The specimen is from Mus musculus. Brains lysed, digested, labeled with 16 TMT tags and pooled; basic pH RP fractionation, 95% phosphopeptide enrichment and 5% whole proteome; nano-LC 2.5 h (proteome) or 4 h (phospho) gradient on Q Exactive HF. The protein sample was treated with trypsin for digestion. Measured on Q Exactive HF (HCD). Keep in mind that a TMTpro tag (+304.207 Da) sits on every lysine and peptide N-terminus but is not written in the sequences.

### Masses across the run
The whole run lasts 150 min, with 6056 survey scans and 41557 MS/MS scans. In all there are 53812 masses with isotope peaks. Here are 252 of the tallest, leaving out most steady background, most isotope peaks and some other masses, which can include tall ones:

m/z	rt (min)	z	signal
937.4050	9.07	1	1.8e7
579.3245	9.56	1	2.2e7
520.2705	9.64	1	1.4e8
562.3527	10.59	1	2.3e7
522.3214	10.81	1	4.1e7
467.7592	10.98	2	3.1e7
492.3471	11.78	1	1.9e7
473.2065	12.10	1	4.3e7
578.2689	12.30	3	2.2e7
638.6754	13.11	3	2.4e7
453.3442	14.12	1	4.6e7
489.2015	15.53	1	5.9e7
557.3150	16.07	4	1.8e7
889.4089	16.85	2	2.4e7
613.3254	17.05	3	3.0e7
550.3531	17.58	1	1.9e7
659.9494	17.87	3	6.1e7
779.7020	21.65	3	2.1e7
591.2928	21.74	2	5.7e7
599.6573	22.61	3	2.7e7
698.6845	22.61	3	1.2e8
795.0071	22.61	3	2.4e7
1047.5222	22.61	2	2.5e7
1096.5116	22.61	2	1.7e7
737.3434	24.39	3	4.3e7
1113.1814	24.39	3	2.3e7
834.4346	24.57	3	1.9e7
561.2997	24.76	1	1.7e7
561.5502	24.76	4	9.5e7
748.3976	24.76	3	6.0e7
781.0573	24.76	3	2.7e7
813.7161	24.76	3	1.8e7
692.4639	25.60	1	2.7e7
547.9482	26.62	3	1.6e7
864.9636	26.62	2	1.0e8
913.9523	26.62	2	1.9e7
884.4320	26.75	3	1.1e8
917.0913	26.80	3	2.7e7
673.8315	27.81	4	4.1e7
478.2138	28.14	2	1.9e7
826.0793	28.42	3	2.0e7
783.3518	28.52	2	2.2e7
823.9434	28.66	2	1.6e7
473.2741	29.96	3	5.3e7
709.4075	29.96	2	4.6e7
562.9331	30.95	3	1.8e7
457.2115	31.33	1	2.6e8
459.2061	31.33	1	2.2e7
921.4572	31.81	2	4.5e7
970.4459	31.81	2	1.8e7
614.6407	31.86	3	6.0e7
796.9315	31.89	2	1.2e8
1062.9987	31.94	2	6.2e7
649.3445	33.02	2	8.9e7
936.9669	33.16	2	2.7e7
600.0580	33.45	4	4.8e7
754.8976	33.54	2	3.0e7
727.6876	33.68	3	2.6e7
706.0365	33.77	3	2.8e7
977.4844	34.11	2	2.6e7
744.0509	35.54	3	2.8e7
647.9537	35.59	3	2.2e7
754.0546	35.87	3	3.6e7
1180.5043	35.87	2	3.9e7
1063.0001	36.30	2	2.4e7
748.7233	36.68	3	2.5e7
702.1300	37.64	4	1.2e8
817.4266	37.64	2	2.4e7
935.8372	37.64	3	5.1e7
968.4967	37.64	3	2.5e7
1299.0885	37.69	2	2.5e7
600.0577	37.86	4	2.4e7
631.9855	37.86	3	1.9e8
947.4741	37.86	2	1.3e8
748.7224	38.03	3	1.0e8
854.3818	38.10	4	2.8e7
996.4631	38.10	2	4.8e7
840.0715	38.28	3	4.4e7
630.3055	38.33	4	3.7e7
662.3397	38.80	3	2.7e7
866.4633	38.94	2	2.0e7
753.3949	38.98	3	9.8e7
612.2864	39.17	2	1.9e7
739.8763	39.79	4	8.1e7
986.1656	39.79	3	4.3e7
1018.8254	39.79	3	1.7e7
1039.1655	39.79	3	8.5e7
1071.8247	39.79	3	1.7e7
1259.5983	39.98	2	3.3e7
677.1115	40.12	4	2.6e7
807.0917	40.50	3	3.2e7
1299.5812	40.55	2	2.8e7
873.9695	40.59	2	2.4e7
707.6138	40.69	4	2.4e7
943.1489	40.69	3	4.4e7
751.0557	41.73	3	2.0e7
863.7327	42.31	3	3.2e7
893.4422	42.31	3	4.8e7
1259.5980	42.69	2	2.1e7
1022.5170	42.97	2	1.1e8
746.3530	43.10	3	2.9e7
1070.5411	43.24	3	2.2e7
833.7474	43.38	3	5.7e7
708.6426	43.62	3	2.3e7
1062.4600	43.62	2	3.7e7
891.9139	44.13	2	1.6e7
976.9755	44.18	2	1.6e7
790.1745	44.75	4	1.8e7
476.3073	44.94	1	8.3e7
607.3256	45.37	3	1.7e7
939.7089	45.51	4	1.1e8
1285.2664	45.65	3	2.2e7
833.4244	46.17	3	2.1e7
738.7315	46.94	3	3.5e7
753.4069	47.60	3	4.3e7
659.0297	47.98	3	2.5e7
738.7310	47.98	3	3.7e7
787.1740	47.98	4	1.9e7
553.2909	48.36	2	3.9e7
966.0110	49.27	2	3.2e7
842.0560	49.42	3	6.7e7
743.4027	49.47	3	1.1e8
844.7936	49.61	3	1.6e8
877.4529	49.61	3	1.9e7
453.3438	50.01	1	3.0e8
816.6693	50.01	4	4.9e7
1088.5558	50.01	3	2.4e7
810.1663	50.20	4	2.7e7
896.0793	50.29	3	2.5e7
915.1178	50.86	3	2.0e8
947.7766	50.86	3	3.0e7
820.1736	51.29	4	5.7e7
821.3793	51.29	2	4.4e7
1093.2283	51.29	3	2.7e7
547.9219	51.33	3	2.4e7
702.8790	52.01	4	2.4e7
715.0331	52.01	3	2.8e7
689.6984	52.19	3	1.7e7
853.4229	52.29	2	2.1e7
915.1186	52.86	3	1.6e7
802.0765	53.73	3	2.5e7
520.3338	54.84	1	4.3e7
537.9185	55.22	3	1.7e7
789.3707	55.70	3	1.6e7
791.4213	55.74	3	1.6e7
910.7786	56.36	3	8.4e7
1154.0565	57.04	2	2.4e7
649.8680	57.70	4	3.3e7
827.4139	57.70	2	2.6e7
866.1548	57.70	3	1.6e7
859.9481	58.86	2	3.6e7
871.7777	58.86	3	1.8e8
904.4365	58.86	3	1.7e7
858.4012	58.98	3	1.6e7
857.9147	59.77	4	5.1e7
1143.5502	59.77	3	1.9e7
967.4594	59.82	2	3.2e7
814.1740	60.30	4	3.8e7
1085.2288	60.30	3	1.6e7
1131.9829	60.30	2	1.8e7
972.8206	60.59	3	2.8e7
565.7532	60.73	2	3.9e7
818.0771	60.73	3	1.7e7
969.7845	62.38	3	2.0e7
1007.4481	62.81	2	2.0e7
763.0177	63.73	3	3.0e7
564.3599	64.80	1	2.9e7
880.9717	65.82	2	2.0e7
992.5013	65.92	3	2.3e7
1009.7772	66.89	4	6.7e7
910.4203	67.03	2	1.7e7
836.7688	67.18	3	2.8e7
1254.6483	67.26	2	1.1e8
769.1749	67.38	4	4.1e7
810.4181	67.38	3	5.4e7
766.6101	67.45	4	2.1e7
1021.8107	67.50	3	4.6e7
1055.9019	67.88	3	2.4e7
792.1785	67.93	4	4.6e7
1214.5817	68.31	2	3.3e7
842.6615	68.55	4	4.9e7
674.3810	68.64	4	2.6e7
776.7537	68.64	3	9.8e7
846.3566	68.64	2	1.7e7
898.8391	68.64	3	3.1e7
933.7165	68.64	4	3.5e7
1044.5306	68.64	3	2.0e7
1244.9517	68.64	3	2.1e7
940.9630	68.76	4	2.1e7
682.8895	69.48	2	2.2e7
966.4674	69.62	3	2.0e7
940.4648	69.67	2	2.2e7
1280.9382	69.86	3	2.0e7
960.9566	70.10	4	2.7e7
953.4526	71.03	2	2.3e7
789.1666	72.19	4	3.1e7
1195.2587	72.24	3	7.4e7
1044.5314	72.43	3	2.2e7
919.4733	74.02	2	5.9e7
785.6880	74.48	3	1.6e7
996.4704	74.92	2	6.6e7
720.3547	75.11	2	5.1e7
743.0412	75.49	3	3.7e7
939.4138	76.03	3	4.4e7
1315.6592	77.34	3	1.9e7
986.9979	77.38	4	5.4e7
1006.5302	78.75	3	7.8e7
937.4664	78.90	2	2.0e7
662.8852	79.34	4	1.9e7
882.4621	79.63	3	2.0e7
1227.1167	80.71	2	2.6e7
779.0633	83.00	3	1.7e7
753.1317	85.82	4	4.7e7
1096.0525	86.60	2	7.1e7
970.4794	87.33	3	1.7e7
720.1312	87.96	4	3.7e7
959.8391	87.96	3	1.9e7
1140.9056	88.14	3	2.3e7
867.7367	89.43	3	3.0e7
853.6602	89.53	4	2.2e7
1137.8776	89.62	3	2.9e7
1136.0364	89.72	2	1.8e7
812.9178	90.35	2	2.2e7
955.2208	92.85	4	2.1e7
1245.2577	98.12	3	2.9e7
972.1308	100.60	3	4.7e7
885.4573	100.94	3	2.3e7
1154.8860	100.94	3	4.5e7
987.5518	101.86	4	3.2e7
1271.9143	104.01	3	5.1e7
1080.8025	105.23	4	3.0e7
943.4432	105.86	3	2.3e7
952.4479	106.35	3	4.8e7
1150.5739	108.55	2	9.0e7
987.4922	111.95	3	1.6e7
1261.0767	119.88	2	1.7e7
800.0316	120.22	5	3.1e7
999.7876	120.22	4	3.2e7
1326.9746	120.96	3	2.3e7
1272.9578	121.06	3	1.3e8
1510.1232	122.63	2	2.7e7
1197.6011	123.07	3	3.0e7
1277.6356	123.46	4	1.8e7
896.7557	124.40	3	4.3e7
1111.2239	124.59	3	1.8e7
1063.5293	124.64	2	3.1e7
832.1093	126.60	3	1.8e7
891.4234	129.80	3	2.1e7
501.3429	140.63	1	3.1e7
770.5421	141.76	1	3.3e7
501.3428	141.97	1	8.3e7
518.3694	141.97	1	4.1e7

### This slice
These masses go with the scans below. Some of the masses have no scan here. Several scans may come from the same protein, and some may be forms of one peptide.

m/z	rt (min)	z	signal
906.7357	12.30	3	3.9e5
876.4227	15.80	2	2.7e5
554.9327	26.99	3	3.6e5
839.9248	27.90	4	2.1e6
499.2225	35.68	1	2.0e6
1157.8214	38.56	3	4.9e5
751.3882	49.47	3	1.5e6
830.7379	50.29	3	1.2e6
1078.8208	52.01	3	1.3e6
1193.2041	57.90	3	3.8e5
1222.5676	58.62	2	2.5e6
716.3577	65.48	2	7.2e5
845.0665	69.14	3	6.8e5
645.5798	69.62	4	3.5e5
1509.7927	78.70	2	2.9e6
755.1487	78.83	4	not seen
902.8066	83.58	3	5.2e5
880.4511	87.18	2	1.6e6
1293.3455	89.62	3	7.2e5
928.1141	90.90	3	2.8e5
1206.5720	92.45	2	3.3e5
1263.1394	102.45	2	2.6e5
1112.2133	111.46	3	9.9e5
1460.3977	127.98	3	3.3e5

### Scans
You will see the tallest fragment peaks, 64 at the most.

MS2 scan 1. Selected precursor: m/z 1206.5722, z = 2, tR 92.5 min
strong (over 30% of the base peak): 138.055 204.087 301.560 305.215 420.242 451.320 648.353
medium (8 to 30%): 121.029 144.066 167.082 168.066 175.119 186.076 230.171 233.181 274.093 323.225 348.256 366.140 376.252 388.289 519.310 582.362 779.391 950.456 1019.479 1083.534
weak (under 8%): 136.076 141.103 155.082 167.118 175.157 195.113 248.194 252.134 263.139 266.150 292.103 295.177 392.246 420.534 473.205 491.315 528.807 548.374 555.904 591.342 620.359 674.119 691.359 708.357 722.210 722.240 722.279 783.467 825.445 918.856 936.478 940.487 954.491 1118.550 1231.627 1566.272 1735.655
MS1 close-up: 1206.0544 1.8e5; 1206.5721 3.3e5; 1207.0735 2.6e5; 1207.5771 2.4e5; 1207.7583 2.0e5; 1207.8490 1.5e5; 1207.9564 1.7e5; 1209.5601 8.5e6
Fragment assignments:
y1 +K	451.320
y2 +M	582.362
y4 +NE	825.445
y5 +E	954.491
y6 +E	1083.534
b1 +D	420.242
b2 +V	519.310
b3 +E	648.353
b4 +M	779.391
b6 +GN	950.456
y5-H2O	936.478
b7-H3PO4	1019.479
b8-H3PO4	1118.550
b9-H3PO4	1231.627
a1	392.246
a2	491.315
a3	620.359
intact tag	305.215
First choice: DVEMGNS[Phospho]VIEENEMK (almost certain)
Protein: Excitatory amino acid transporter 1 (Slc1a3, P56564)

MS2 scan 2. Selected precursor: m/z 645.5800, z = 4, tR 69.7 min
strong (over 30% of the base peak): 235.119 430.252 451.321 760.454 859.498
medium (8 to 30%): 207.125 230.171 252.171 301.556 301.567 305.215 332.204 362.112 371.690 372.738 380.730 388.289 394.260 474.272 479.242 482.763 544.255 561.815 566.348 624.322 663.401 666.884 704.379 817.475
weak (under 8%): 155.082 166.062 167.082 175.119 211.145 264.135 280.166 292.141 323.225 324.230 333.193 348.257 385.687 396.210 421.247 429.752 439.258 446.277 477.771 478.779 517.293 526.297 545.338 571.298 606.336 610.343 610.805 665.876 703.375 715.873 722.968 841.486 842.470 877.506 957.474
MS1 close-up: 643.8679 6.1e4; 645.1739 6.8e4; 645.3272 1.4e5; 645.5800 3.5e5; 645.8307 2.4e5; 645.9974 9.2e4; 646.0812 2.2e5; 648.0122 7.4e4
Fragment assignments: none
First choice: no reliable match

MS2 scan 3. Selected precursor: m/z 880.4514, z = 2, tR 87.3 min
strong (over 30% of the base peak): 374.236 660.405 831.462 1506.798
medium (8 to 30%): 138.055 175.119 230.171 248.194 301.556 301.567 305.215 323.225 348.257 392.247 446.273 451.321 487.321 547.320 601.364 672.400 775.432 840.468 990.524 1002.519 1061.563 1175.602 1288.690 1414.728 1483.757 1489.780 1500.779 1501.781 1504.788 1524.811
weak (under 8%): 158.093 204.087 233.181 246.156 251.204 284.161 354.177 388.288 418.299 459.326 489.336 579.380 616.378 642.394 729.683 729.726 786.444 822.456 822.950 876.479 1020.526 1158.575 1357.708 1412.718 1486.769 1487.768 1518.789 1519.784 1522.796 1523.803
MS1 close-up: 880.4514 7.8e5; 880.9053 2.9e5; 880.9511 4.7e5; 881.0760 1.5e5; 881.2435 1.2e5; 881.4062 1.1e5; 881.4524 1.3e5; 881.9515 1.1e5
Fragment assignments:
y1 +R	175.119
y2 +A	246.156
y4 +SL	446.273
y5 +T	547.320
y6 +I	660.405
y7 +D	775.432
y8 +T	876.479
y9 +N	990.524
y10 +A	1061.563
y11 +N	1175.602
y12 +L	1288.690
y1-NH3	158.093
y6-H2O	642.394
y11-NH3	1158.575
b2-H3PO4	487.321
b3-H3PO4	601.364
b4-H3PO4	672.400
b5-H3PO4	786.444
b7-H3PO4	1002.519
precursor-H3PO4++	831.462
intact tag	305.215
First choice: S[Phospho]LNANTDITSLAR (almost certain)
Protein: Kinesin-associated protein 3 (Kifap3, P70188)

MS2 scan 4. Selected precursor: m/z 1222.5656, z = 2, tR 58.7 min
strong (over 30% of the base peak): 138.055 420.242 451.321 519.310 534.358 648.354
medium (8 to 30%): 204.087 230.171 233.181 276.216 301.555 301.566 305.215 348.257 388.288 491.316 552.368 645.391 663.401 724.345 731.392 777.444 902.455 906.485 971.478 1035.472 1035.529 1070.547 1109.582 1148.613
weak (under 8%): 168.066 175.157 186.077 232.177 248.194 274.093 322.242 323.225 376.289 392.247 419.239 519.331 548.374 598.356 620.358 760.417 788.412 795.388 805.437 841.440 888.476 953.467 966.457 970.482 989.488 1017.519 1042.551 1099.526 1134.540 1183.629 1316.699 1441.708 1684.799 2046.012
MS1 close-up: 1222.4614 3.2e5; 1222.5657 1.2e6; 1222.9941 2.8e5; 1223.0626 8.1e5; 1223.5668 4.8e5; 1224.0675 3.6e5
Against scan 1, the neutral mass is about 31.99 Da heavier. Recurring here: that scan's b1, b2, b3 and y1.
Fragment assignments:
y1 +K	451.321
y2 +M[Oxidation]	598.356
y4 +NE	841.440
y5 +E	970.482
y6 +E	1099.526
b1 +D	420.242
b2 +V	519.310
b3 +E	648.354
b4 +M[Oxidation]	795.388
b6 +GN	966.457
y2-CH4SO	534.358
y3-CH4SO	663.401
y4-CH4SO	777.444
y5-CH4SO	906.485
y6-CH4SO	1035.529
y7-CH4SO	1148.613
b4-CH4SO	731.392
b5-CH4SO	788.412
b6-CH4SO	902.455
b7-H3PO4	1035.472
b8-H3PO4	1134.540
a1	392.247
a2	491.316
a3	620.358
intact tag	305.215
First choice: DVEM[Oxidation]GNS[Phospho]VIEENEM[Oxidation]K (almost certain)
Protein: Excitatory amino acid transporter 1 (Slc1a3, P56564)

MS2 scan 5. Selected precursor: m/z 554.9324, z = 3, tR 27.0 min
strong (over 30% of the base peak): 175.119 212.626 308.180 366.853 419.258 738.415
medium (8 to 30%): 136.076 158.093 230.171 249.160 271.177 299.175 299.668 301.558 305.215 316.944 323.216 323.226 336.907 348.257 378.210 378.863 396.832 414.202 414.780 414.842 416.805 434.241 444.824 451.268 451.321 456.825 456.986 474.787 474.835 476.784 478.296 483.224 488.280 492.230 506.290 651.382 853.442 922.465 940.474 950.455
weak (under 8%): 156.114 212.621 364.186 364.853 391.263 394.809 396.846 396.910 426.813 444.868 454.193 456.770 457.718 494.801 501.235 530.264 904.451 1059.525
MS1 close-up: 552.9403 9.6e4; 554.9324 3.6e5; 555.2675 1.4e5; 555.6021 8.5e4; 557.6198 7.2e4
Fragment assignments:
y1 +R	175.119
y3 +YI	451.268
y5 +SI	651.382
y6 +S	738.415
y7 +D	853.442
b1 +N	419.258
b2 +S	506.290
y1-NH3	158.093
y2-NH3	271.177
y3-NH3	434.241
y8-H3PO4	922.465
y9-H3PO4	1059.525
y9-H3PO4++	530.264
b2-H2O	488.280
b5-H3PO4++	414.202
b6-H3PO4++	457.718
b7-H3PO4++	501.235
a1	391.263
a2	478.296
internal-SIY	364.186
imm(Y)	136.076
intact tag	305.215
First choice: NSHS[Phospho]DSSIYIR (almost certain)
Protein: Calmin (Clmn, Q8C5W0)

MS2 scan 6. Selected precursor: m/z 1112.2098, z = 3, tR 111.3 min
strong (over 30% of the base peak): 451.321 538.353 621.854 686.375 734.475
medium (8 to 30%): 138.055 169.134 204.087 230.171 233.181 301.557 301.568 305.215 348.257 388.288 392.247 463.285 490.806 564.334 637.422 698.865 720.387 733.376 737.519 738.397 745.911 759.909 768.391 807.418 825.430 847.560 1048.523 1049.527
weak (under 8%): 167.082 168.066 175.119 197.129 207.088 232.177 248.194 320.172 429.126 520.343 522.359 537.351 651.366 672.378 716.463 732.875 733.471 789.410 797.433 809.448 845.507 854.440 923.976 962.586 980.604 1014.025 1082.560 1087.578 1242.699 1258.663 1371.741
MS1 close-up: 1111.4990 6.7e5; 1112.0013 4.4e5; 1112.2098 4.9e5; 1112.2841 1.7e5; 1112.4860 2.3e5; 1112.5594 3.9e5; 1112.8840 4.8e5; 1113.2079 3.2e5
Fragment assignments:
y1 +K	451.321
y2 +S	538.353
y3 +V	637.422
y4 +P	734.475
y5 +L	847.560
y6 +D	962.586
b1 +K	737.519
b4 +GGE	980.604
b4++	490.806
b6 +FD	1242.699
b6++	621.854
b7 +E	1371.741
b7++	686.375
b8++ +F	759.909
b9++ +V	809.448
b11++ +ND	923.976
y2-H2O	520.343
y4-H2O	716.463
internal-PV-CO	169.134
internal-PV	197.129
intact tag	305.215
First choice: KGGEFDEFVNDDT[Phospho]DDDLPVSK (almost certain)
Protein: RNA polymerase-associated protein CTR9 homolog (Ctr9, Q62018)

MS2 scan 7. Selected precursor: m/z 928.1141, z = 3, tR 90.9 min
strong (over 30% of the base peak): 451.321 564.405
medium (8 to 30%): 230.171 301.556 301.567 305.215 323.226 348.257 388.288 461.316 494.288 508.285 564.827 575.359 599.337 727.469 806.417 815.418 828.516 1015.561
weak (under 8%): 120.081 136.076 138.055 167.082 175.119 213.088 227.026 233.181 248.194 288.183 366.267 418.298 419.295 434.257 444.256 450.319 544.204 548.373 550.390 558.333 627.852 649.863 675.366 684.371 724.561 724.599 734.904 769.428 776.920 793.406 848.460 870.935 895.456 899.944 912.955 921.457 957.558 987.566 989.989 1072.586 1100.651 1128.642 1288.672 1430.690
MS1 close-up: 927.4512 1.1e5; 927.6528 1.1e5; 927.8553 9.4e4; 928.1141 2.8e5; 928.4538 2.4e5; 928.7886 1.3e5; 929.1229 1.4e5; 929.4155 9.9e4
Fragment assignments:
y1 +K	451.321
y2 +I	564.405
y3 +Y	727.469
y4 +T	828.516
y5 +E	957.558
y6 +D	1072.586
b1 +R	461.316
b2 +N	575.359
b2++	288.183
b5++ +PNT	444.256
b6 +Q	1015.561
b6++	508.285
b7 +L	1128.642
b7++	564.827
y8-H3PO4	1288.672
b2-NH3	558.333
b4-NH3	769.428
b8-H3PO4++	599.337
b9-H3PO4++	649.863
a6	987.566
a7	1100.651
precursor-H3PO4+++	895.456
imm(F)	120.081
imm(Y)	136.076
intact tag	305.215
First choice: RNPNTQLS[Phospho]TS[Phospho]FDETYIK (highly likely)
Protein: Neuronal tyrosine-phosphorylated phosphoinositide-3-kinase adapter 2 (Nyap2, Q8BM65)

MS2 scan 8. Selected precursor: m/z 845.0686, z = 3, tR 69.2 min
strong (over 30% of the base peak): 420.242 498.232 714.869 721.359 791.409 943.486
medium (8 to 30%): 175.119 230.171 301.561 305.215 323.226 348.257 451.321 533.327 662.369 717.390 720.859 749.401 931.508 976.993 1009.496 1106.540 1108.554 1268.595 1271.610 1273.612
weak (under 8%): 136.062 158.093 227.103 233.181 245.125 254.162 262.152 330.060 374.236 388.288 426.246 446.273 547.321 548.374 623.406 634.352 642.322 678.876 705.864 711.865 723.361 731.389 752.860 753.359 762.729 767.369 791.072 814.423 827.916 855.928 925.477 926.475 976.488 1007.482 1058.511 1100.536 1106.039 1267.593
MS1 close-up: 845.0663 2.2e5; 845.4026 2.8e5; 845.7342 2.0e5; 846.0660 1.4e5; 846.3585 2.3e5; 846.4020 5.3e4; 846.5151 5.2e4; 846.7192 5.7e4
Fragment assignments:
y1 +R	175.119
y2 +S	262.152
y4 +AL	446.273
y5 +T	547.321
y6 +S	634.352
y9 +PEM[Oxidation]	1007.482
y13++	752.860
b1 +D	420.242
b2 +L	533.327
b3 +E	662.369
b4 +S	749.401
y1-NH3	158.093
y2-NH3	245.125
y7-CH4SO	717.390
y9-CH4SO	943.486
y10-CH4SO	1058.511
y13-CH4SO++	720.859
b4-H2O	731.389
b6-H3PO4	931.508
b10-H3PO4++	714.869
b12-H3PO4++	827.916
internal-PRED	498.232
intact tag	305.215
y13++ M+1	753.359
First choice: DLESLS[Phospho]PREDPEM[Oxidation]STALSR (almost certain)
Protein: Protein FAM131B (Fam131b, Q3TY60)

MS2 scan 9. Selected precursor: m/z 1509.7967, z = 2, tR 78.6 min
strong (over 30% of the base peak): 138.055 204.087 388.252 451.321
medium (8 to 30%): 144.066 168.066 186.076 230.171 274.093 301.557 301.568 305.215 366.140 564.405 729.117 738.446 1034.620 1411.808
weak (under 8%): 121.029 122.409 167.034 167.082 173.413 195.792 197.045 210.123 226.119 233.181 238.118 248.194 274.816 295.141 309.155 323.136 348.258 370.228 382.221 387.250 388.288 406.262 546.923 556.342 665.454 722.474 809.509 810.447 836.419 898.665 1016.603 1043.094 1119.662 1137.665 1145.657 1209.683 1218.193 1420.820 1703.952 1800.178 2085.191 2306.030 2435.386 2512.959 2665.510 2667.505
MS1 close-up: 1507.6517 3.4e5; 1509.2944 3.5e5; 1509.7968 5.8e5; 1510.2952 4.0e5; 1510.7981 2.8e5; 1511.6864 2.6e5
Fragment assignments:
y1 +K	451.321
y2 +L	564.405
y3 +T	665.454
y4 +G	722.474
y5 +S	809.509
y7 +PQ	1034.620
y7-H2O	1016.603
y8-NH3	1145.657
b3-H3PO4	556.342
b5-H2O	836.419
b8-H3PO4	1137.665
intact tag	305.215
First choice: T[Phospho]PALSPQRPLTT[Phospho]QQPQSGTLK at M+1 (about even); else T[Phospho]PALSPQRPLT[Phospho]TQQPQSGTLK at M+1 (less likely); else T[Phospho]PALS[Phospho]PQRPLTTQQPQSGTLK at M+1 (less likely)
Protein: Synapsin-2 (Syn2, Q64332)

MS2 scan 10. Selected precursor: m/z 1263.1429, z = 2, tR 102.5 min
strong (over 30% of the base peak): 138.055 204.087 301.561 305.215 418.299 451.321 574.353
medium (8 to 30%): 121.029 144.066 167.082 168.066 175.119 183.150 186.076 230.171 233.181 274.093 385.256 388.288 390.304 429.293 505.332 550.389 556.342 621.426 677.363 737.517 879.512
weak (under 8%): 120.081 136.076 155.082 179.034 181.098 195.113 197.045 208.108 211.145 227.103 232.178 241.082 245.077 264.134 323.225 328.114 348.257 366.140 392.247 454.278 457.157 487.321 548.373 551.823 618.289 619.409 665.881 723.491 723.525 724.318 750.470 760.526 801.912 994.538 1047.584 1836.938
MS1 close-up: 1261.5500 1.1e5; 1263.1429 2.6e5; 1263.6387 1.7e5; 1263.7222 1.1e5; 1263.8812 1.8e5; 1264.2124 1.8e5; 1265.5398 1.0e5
Fragment assignments:
y1 +K	451.321
y3 +GL	621.426
y4 +E	750.470
y5 +E	879.512
y6 +D	994.538
y12++	801.912
b1 +I	418.299
b2 +S	505.332
b2-H2O	487.321
b3-H3PO4	574.353
a1	390.304
intact tag	305.215
First choice: ISS[Phospho]PPGPPGDLEDEEGLK (almost certain)
Protein: GRB10-interacting GYF protein 1 (Gigyf1, Q99MR1)

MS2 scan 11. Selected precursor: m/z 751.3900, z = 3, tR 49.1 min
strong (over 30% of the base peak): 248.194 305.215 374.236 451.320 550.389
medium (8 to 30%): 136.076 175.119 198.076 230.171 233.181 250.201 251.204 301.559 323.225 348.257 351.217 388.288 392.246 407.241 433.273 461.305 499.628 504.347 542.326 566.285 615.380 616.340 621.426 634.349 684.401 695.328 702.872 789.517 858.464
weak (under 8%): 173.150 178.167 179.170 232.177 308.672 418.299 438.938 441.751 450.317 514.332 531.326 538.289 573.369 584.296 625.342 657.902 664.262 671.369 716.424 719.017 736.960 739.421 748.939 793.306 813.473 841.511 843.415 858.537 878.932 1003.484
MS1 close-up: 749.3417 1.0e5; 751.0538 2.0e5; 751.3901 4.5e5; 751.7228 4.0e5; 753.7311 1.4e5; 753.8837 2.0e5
Fragment assignments: none
First choice: no reliable match

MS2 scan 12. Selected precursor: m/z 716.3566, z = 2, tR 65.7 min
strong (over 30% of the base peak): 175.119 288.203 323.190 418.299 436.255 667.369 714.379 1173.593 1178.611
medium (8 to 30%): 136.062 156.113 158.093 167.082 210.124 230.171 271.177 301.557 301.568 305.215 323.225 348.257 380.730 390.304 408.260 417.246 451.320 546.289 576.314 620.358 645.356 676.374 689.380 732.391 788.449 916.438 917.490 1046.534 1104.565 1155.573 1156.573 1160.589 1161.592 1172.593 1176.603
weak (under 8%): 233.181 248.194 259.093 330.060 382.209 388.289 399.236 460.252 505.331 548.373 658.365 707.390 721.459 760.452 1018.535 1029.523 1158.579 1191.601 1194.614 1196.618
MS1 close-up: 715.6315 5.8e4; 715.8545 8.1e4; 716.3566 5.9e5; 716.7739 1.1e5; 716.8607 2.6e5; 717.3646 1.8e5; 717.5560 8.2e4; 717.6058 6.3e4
Fragment assignments:
y1 +R	175.119
y2 +L	288.203
y3 +E	417.246
y4 +E	546.289
y5 +V	645.356
b1 +L	418.299
b2 +S	505.331
b3 +D	620.358
y1-NH3	158.093
y2-NH3	271.177
y3-H2O	399.236
y6-H3PO4	714.379
y8-H3PO4	916.438
b4-H3PO4	689.380
b5-H3PO4	788.449
b6-H3PO4	917.490
b7-H3PO4	1046.534
a1	390.304
precursor-H3PO4++	667.369
internal-EE	259.093
intact tag	305.215
First choice: LSDS[Phospho]VEELR (almost certain)
Protein: Isoform 2 of Mitochondrial import receptor subunit TOM34 (Tomm34, Q9CYG7-2)

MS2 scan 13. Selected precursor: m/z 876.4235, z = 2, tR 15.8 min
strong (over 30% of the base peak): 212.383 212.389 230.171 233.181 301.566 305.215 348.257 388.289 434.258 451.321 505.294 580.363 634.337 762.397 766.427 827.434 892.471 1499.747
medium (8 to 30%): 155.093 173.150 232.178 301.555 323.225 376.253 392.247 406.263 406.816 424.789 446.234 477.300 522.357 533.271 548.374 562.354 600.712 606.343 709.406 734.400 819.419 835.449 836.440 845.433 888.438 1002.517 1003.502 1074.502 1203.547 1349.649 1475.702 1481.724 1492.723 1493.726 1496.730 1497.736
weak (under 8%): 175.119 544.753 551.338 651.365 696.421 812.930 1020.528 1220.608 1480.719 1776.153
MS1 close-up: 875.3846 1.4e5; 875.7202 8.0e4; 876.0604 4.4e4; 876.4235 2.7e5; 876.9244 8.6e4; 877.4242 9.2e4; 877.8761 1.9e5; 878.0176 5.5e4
Fragment assignments:
y1 +K	451.321
y2 +E	580.363
y3 +E	709.406
y4 +G	766.427
b1 +E	434.258
b2 +A	505.294
b3 +E	634.337
b4 +Q	762.397
b5 +G	819.419
y2-H2O	562.354
y5-H3PO4	835.449
y6-H3PO4	892.471
y7-H3PO4	1020.528
y9-H3PO4	1220.608
b6-H3PO4	888.438
b8-H3PO4	1074.502
b9-H3PO4	1203.547
a1	406.263
a2	477.300
a3	606.343
a4	734.400
precursor-H3PO4++	827.434
intact tag	305.215
First choice: EAEQGS[Phospho]GEEK (almost certain)
Protein: ATP-binding cassette sub-family F member 1 (Abcf1, Q6P542)

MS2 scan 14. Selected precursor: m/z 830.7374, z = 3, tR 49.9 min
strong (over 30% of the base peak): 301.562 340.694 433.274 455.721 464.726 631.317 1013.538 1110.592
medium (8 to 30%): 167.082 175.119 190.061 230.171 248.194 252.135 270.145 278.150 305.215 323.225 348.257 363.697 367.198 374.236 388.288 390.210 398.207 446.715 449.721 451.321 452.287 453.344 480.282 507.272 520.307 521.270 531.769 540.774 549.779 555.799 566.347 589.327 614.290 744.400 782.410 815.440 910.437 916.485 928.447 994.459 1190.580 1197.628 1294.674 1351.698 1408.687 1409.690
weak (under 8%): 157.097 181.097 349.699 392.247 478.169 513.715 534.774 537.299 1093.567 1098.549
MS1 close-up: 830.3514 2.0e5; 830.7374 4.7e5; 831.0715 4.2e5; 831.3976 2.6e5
Fragment assignments:
y1 +R	175.119
y6	631.317
y7 +L	744.400
y8 +A	815.440
y9 +T	916.485
y10 +P	1013.538
y10++	507.272
y11 +P	1110.592
y11++	555.799
y12 +S	1197.628
y13 +P	1294.674
y14 +G	1351.698
b1 +Q	433.274
b2 +S	520.307
b6++	513.715
y6-NH3	614.290
y11-NH3	1093.567
b3-H3PO4	589.327
b4-H3PO4++	363.697
b6-H3PO4	928.447
b6-H3PO4++	464.726
b7-H3PO4++	521.270
b8-H3PO4	1098.549
b8-H3PO4++	549.779
internal-PTA-H2O	252.135
internal-PTA	270.145
internal-PPTA	367.198
internal-PPTAL	480.282
intact tag	305.215
First choice: QSS[Phospho]HSDLGPSPPTALPSSANR (highly likely)
Protein: Cortactin-binding protein 2 (Cttnbp2, B9EJA2)

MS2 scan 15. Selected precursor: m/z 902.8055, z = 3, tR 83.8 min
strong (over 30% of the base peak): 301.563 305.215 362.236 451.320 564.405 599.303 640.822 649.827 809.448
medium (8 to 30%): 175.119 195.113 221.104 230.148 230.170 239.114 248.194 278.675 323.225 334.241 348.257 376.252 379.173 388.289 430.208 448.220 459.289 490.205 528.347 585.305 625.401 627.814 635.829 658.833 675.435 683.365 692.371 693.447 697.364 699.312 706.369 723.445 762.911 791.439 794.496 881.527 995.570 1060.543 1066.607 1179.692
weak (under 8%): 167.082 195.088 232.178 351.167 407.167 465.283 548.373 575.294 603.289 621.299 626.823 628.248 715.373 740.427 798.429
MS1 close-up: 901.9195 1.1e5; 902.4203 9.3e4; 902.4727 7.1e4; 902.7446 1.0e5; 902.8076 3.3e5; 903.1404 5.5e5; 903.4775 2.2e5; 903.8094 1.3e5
Fragment assignments:
y1 +K	451.320
y2 +L	564.405
y3 +E	693.447
y4 +T	794.496
y5 +S	881.527
y6 +N	995.570
y7 +A	1066.607
y8 +L	1179.692
b1 +G	362.236
b2 +P	459.289
b5 +PPS	740.427
y3-H2O	675.435
b6-H3PO4	809.448
b11-H3PO4++	658.833
b12-H3PO4++	715.373
a1	334.241
a3	528.347
internal-PP	195.113
internal-HT-H2O	221.104
internal-HT	239.114
internal-PGDH	407.167
internal-HTLL	465.283
internal-PGDHTL	621.299
intact tag	305.215
First choice: GPPPSS[Phospho]PGDHTLLANSTELK (highly likely)
Protein: Calmin (Clmn, Q8C5W0)

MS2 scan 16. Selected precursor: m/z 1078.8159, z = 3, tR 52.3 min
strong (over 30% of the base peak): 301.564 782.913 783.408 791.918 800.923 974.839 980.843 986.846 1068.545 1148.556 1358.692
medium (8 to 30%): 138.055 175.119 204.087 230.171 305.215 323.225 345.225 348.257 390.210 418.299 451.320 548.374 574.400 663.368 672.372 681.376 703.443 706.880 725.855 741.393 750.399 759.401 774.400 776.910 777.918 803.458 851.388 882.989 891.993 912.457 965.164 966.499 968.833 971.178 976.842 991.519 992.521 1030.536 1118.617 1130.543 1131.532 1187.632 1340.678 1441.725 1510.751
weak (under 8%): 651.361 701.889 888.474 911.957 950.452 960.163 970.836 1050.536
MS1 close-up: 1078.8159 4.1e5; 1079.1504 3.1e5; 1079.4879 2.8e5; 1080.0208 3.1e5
Fragment assignments:
y1 +R	175.119
y3 +NT	390.210
y8	851.388
y9 +V	950.452
y11 +PT	1148.556
y13 +PL	1358.692
b1 +L	418.299
b2 +R	574.400
b3 +E	703.443
b7	1118.617
b9++ +SR	681.376
y11-H2O	1130.543
y11-NH3	1131.532
y13-H2O	1340.678
y14-H3PO4	1441.725
b8-H2O	1187.632
b9-H2O++	672.372
intact tag	305.215
First choice: LREQGTESRS[Phospho]S[Phospho]T[Phospho]PLPTVSSSAENTR (more likely than not); else LREQGTES[Phospho]RS[Phospho]ST[Phospho]PLPTVSSSAENTR (less likely); else LREQGTES[Phospho]RSS[Phospho]T[Phospho]PLPTVSSSAENTR (less likely)
Protein: Lamina-associated polypeptide 2, isoforms alpha/zeta (Tmpo, Q61033)

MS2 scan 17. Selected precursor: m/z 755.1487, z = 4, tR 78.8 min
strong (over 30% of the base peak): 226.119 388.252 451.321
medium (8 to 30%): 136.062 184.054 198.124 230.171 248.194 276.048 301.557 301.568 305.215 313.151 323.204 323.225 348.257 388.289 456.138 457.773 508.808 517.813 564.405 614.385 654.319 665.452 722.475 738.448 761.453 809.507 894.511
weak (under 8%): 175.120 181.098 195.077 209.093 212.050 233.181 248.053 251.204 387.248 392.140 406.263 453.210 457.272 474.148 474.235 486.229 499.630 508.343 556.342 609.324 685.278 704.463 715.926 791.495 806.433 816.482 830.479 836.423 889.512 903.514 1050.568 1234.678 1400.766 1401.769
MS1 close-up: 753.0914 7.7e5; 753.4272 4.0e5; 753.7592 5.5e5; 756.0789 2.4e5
Fragment assignments:
y1 +K	451.321
y2 +L	564.405
y3 +T	665.452
y4 +G	722.475
y5 +S	809.507
y7++ +PQ	517.813
b1 +T[Phospho]	486.229
b3 +PA	654.319
y4-H2O	704.463
y5-H2O	791.495
y7-H2O++	508.808
b3-H3PO4	556.342
b5-H3PO4	836.423
b8-H3PO4++	609.324
internal-PQS	313.151
intact tag	305.215
First choice: T[Phospho]PALS[Phospho]PQRPLTTQQPQSGTLK (almost certain)
Protein: Synapsin-2 (Syn2, Q64332)

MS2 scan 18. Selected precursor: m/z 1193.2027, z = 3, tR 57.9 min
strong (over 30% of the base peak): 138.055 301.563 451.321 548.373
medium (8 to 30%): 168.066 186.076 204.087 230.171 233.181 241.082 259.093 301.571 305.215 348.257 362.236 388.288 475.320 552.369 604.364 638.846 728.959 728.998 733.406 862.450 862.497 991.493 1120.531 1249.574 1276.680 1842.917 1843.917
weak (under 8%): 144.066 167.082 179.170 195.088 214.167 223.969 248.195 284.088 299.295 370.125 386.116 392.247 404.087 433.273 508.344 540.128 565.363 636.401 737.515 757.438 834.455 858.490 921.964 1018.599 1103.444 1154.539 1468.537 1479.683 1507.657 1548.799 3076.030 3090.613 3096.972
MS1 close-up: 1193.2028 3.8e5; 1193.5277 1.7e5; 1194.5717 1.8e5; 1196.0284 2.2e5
Fragment assignments:
y1 +K	451.321
y2 +G	508.344
y3 +G	565.363
y4 +A	636.401
y6 +PE	862.497
y7 +R	1018.599
y9 +EE	1276.680
y9++	638.846
b1 +G	362.236
b2 +L	475.320
b3 +E	604.364
b4 +E	733.406
b5 +E	862.450
b6 +E	991.493
b7 +E	1120.531
b8 +E	1249.574
b10 +EE	1507.657
y15-H3PO4	1842.917
y15-H3PO4++	921.964
a5	834.455
intact tag	305.215
y15-H3PO4 M+1	1843.917
First choice: GLEEEEEEEEEPS[Phospho]EGVDEERPEAGGK at M+1 (almost certain)
Protein: GRB10-interacting GYF protein 1 (Gigyf1, Q99MR1)

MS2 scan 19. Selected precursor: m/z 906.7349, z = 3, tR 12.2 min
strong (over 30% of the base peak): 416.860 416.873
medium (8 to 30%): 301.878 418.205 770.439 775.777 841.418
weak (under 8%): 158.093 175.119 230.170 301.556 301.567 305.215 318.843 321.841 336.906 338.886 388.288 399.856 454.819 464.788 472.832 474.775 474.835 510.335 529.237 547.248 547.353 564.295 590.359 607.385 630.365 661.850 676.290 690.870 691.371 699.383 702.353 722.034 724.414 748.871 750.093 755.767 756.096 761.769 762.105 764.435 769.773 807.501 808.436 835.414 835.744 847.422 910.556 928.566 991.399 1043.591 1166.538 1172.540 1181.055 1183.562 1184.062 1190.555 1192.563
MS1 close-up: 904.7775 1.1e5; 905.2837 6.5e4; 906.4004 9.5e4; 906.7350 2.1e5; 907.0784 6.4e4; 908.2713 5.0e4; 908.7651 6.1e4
Fragment assignments:
y1 +R	175.119
y4 +GGE	418.205
y5 +E	547.248
y6 +E	676.290
y9 +GEE	991.399
y1-NH3	158.093
y5-H2O	529.237
b4-H3PO4++	510.335
intact tag	305.215
First choice: RKGS[Phospho]GS[Phospho]EQEGEEEEGGER (highly likely)
Protein: RNA polymerase-associated protein CTR9 homolog (Ctr9, Q62018)

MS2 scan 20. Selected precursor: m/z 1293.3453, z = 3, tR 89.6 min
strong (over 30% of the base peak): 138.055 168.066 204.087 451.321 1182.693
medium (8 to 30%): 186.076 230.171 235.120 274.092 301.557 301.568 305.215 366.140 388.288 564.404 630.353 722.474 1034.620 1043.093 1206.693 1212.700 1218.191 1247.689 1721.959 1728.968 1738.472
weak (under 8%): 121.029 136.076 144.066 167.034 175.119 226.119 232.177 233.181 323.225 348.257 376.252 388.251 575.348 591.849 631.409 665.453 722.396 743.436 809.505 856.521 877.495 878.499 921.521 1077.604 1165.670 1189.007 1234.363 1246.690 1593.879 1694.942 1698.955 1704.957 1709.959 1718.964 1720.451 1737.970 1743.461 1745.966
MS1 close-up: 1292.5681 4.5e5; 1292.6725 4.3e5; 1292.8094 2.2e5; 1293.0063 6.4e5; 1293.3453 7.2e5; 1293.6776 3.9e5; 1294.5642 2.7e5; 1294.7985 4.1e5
Fragment assignments:
y1 +K	451.321
y2 +L	564.404
y3 +T	665.453
y4 +G	722.474
y5 +S	809.505
y7 +PQ	1034.620
y14-NH3++	921.521
b3-CH4SO	630.353
b4-CH4SO	743.436
b5-CH4SO	856.521
b8-H3PO4	1246.690
intact tag	305.215
b8-H3PO4 M+1	1247.689
First choice: M[Oxidation]NQLLSRT[Phospho]PALS[Phospho]PQRPLTTQQPQSGTLK at M+2 (less likely); else M[Oxidation]NQLLS[Phospho]RTPALS[Phospho]PQRPLTTQQPQSGTLK at M+2 (less likely); else M[Oxidation]NQLLSRT[Phospho]PALSPQRPLTT[Phospho]QQPQSGTLK at M+2 (less likely); else M[Oxidation]NQLLSRT[Phospho]PALSPQRPLT[Phospho]TQQPQSGTLK at M+2 (less likely)
Protein: Synapsin-2 (Syn2, Q64332), if the peptide is right

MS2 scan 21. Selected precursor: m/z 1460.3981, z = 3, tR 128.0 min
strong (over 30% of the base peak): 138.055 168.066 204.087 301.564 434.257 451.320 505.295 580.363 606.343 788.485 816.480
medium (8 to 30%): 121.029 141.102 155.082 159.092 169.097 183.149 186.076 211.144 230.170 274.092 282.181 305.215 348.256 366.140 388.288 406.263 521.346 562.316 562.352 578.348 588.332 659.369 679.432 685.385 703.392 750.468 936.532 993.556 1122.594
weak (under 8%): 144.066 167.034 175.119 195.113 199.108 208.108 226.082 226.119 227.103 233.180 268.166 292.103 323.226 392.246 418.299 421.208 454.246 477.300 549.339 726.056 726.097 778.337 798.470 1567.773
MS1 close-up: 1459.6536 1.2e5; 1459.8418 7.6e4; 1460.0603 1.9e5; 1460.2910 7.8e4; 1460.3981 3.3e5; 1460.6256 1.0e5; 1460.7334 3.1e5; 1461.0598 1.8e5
Fragment assignments:
y1 +K	451.320
y2 +E	580.363
y3 +V	679.432
y4 +A	750.468
y6 +GE	936.532
y7 +G	993.556
y8 +E	1122.594
y12	1567.773
b1 +E	434.257
b2 +A	505.295
b3 +T	606.343
b4 +P	703.392
b5 +L	816.480
y2-H2O	562.352
b3-H2O	588.332
b4-H2O	685.385
b5-H2O	798.470
a1	406.263
a2	477.300
a3	578.348
a5	788.485
internal-PA-CO	141.102
internal-GP	155.082
internal-PA	169.097
internal-PL-CO	183.149
internal-PP	195.113
internal-TP	199.108
internal-PL	211.144
internal-PE	227.103
internal-LGP	268.166
internal-LPA	282.181
internal-PPPE	421.208
internal-GPLW	454.246
internal-PALGPL	549.339
imm(W)	159.092
intact tag	305.215
First choice: EATPLPPPENSSS[Phospho]PSSLPALGPLWTTNEEGGEAVEK at M+2 (about even); else EATPLPPPENS[Phospho]SSPSSLPALGPLWTTNEEGGEAVEK at M+2 (less likely); else EATPLPPPENSS[Phospho]SPSSLPALGPLWTTNEEGGEAVEK at M+2 (less likely); else EATPLPPPENSSSPSS[Phospho]LPALGPLWTTNEEGGEAVEK at M+2 (less likely)
Protein: GRB10-interacting GYF protein 1 (Gigyf1, Q99MR1), if the peptide is right

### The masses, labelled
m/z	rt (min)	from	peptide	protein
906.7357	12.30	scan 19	RKGS[Phospho]GS[Phospho]EQEGEEEEGGER	Ctr9
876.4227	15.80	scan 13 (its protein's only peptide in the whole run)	EAEQGS[Phospho]GEEK	Abcf1 (rests on one peptide)
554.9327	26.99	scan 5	NSHS[Phospho]DSSIYIR	Clmn
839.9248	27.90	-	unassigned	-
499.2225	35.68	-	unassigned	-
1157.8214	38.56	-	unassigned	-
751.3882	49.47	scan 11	unassigned	-
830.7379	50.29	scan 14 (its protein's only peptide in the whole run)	QSS[Phospho]HSDLGPSPPTALPSSANR	Cttnbp2 (rests on one peptide)
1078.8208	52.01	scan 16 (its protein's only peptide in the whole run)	LREQGTESRS[Phospho]S[Phospho]T[Phospho]PLPTVSSSAENTR (site uncertain)	Tmpo (rests on one peptide)
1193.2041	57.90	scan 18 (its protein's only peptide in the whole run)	GLEEEEEEEEEPS[Phospho]EGVDEERPEAGGK at M+1	Gigyf1 (rests on one peptide)
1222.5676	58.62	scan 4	DVEM[Oxidation]GNS[Phospho]VIEENEM[Oxidation]K	Slc1a3
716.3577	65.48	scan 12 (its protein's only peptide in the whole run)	LSDS[Phospho]VEELR	Tomm34 (rests on one peptide)
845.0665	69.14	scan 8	DLESLS[Phospho]PREDPEM[Oxidation]STALSR	Fam131b
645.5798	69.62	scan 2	unassigned	-
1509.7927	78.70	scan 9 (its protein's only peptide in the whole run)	T[Phospho]PALSPQRPLTT[Phospho]QQPQSGTLK at M+1 (site uncertain)	Syn2 (rests on one peptide)
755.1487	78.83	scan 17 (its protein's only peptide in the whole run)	T[Phospho]PALS[Phospho]PQRPLTTQQPQSGTLK	Syn2 (rests on one peptide)
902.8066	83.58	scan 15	GPPPSS[Phospho]PGDHTLLANSTELK	Clmn
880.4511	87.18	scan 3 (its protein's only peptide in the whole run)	S[Phospho]LNANTDITSLAR	Kifap3 (rests on one peptide)
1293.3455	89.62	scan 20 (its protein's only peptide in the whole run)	M[Oxidation]NQLLSRT[Phospho]PALS[Phospho]PQRPLTTQQPQSGTLK at M+2 (only a guess)	Syn2, if the peptide is right (rests on one peptide)
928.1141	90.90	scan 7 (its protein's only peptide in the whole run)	RNPNTQLS[Phospho]TS[Phospho]FDETYIK	Nyap2 (rests on one peptide)
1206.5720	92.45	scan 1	DVEMGNS[Phospho]VIEENEMK	Slc1a3
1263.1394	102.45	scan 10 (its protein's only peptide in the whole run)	ISS[Phospho]PPGPPGDLEDEEGLK	Gigyf1 (rests on one peptide)
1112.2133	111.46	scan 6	KGGEFDEFVNDDT[Phospho]DDDLPVSK	Ctr9
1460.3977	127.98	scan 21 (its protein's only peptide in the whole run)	EATPLPPPENSSS[Phospho]PSSLPALGPLWTTNEEGGEAVEK at M+2 (only a guess)	Gigyf1, if the peptide is right (rests on one peptide)

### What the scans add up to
- Scans 5 and 15: 2 peptides of Calmin (Clmn, Q8C5W0). These scans cover residues 532-551 and 922-932 of its 1052 residues.
- Scans 6 and 19: 2 peptides of RNA polymerase-associated protein CTR9 homolog (Ctr9, Q62018). These scans cover residues 913-933 and 938-955 of its 1173 residues.
- Scans 10 and 18: 2 peptides of GRB10-interacting GYF protein 1 (Gigyf1, Q99MR1). These scans cover residues 331-356 and 411-428 of its 1044 residues. Scan 21 may belong here too.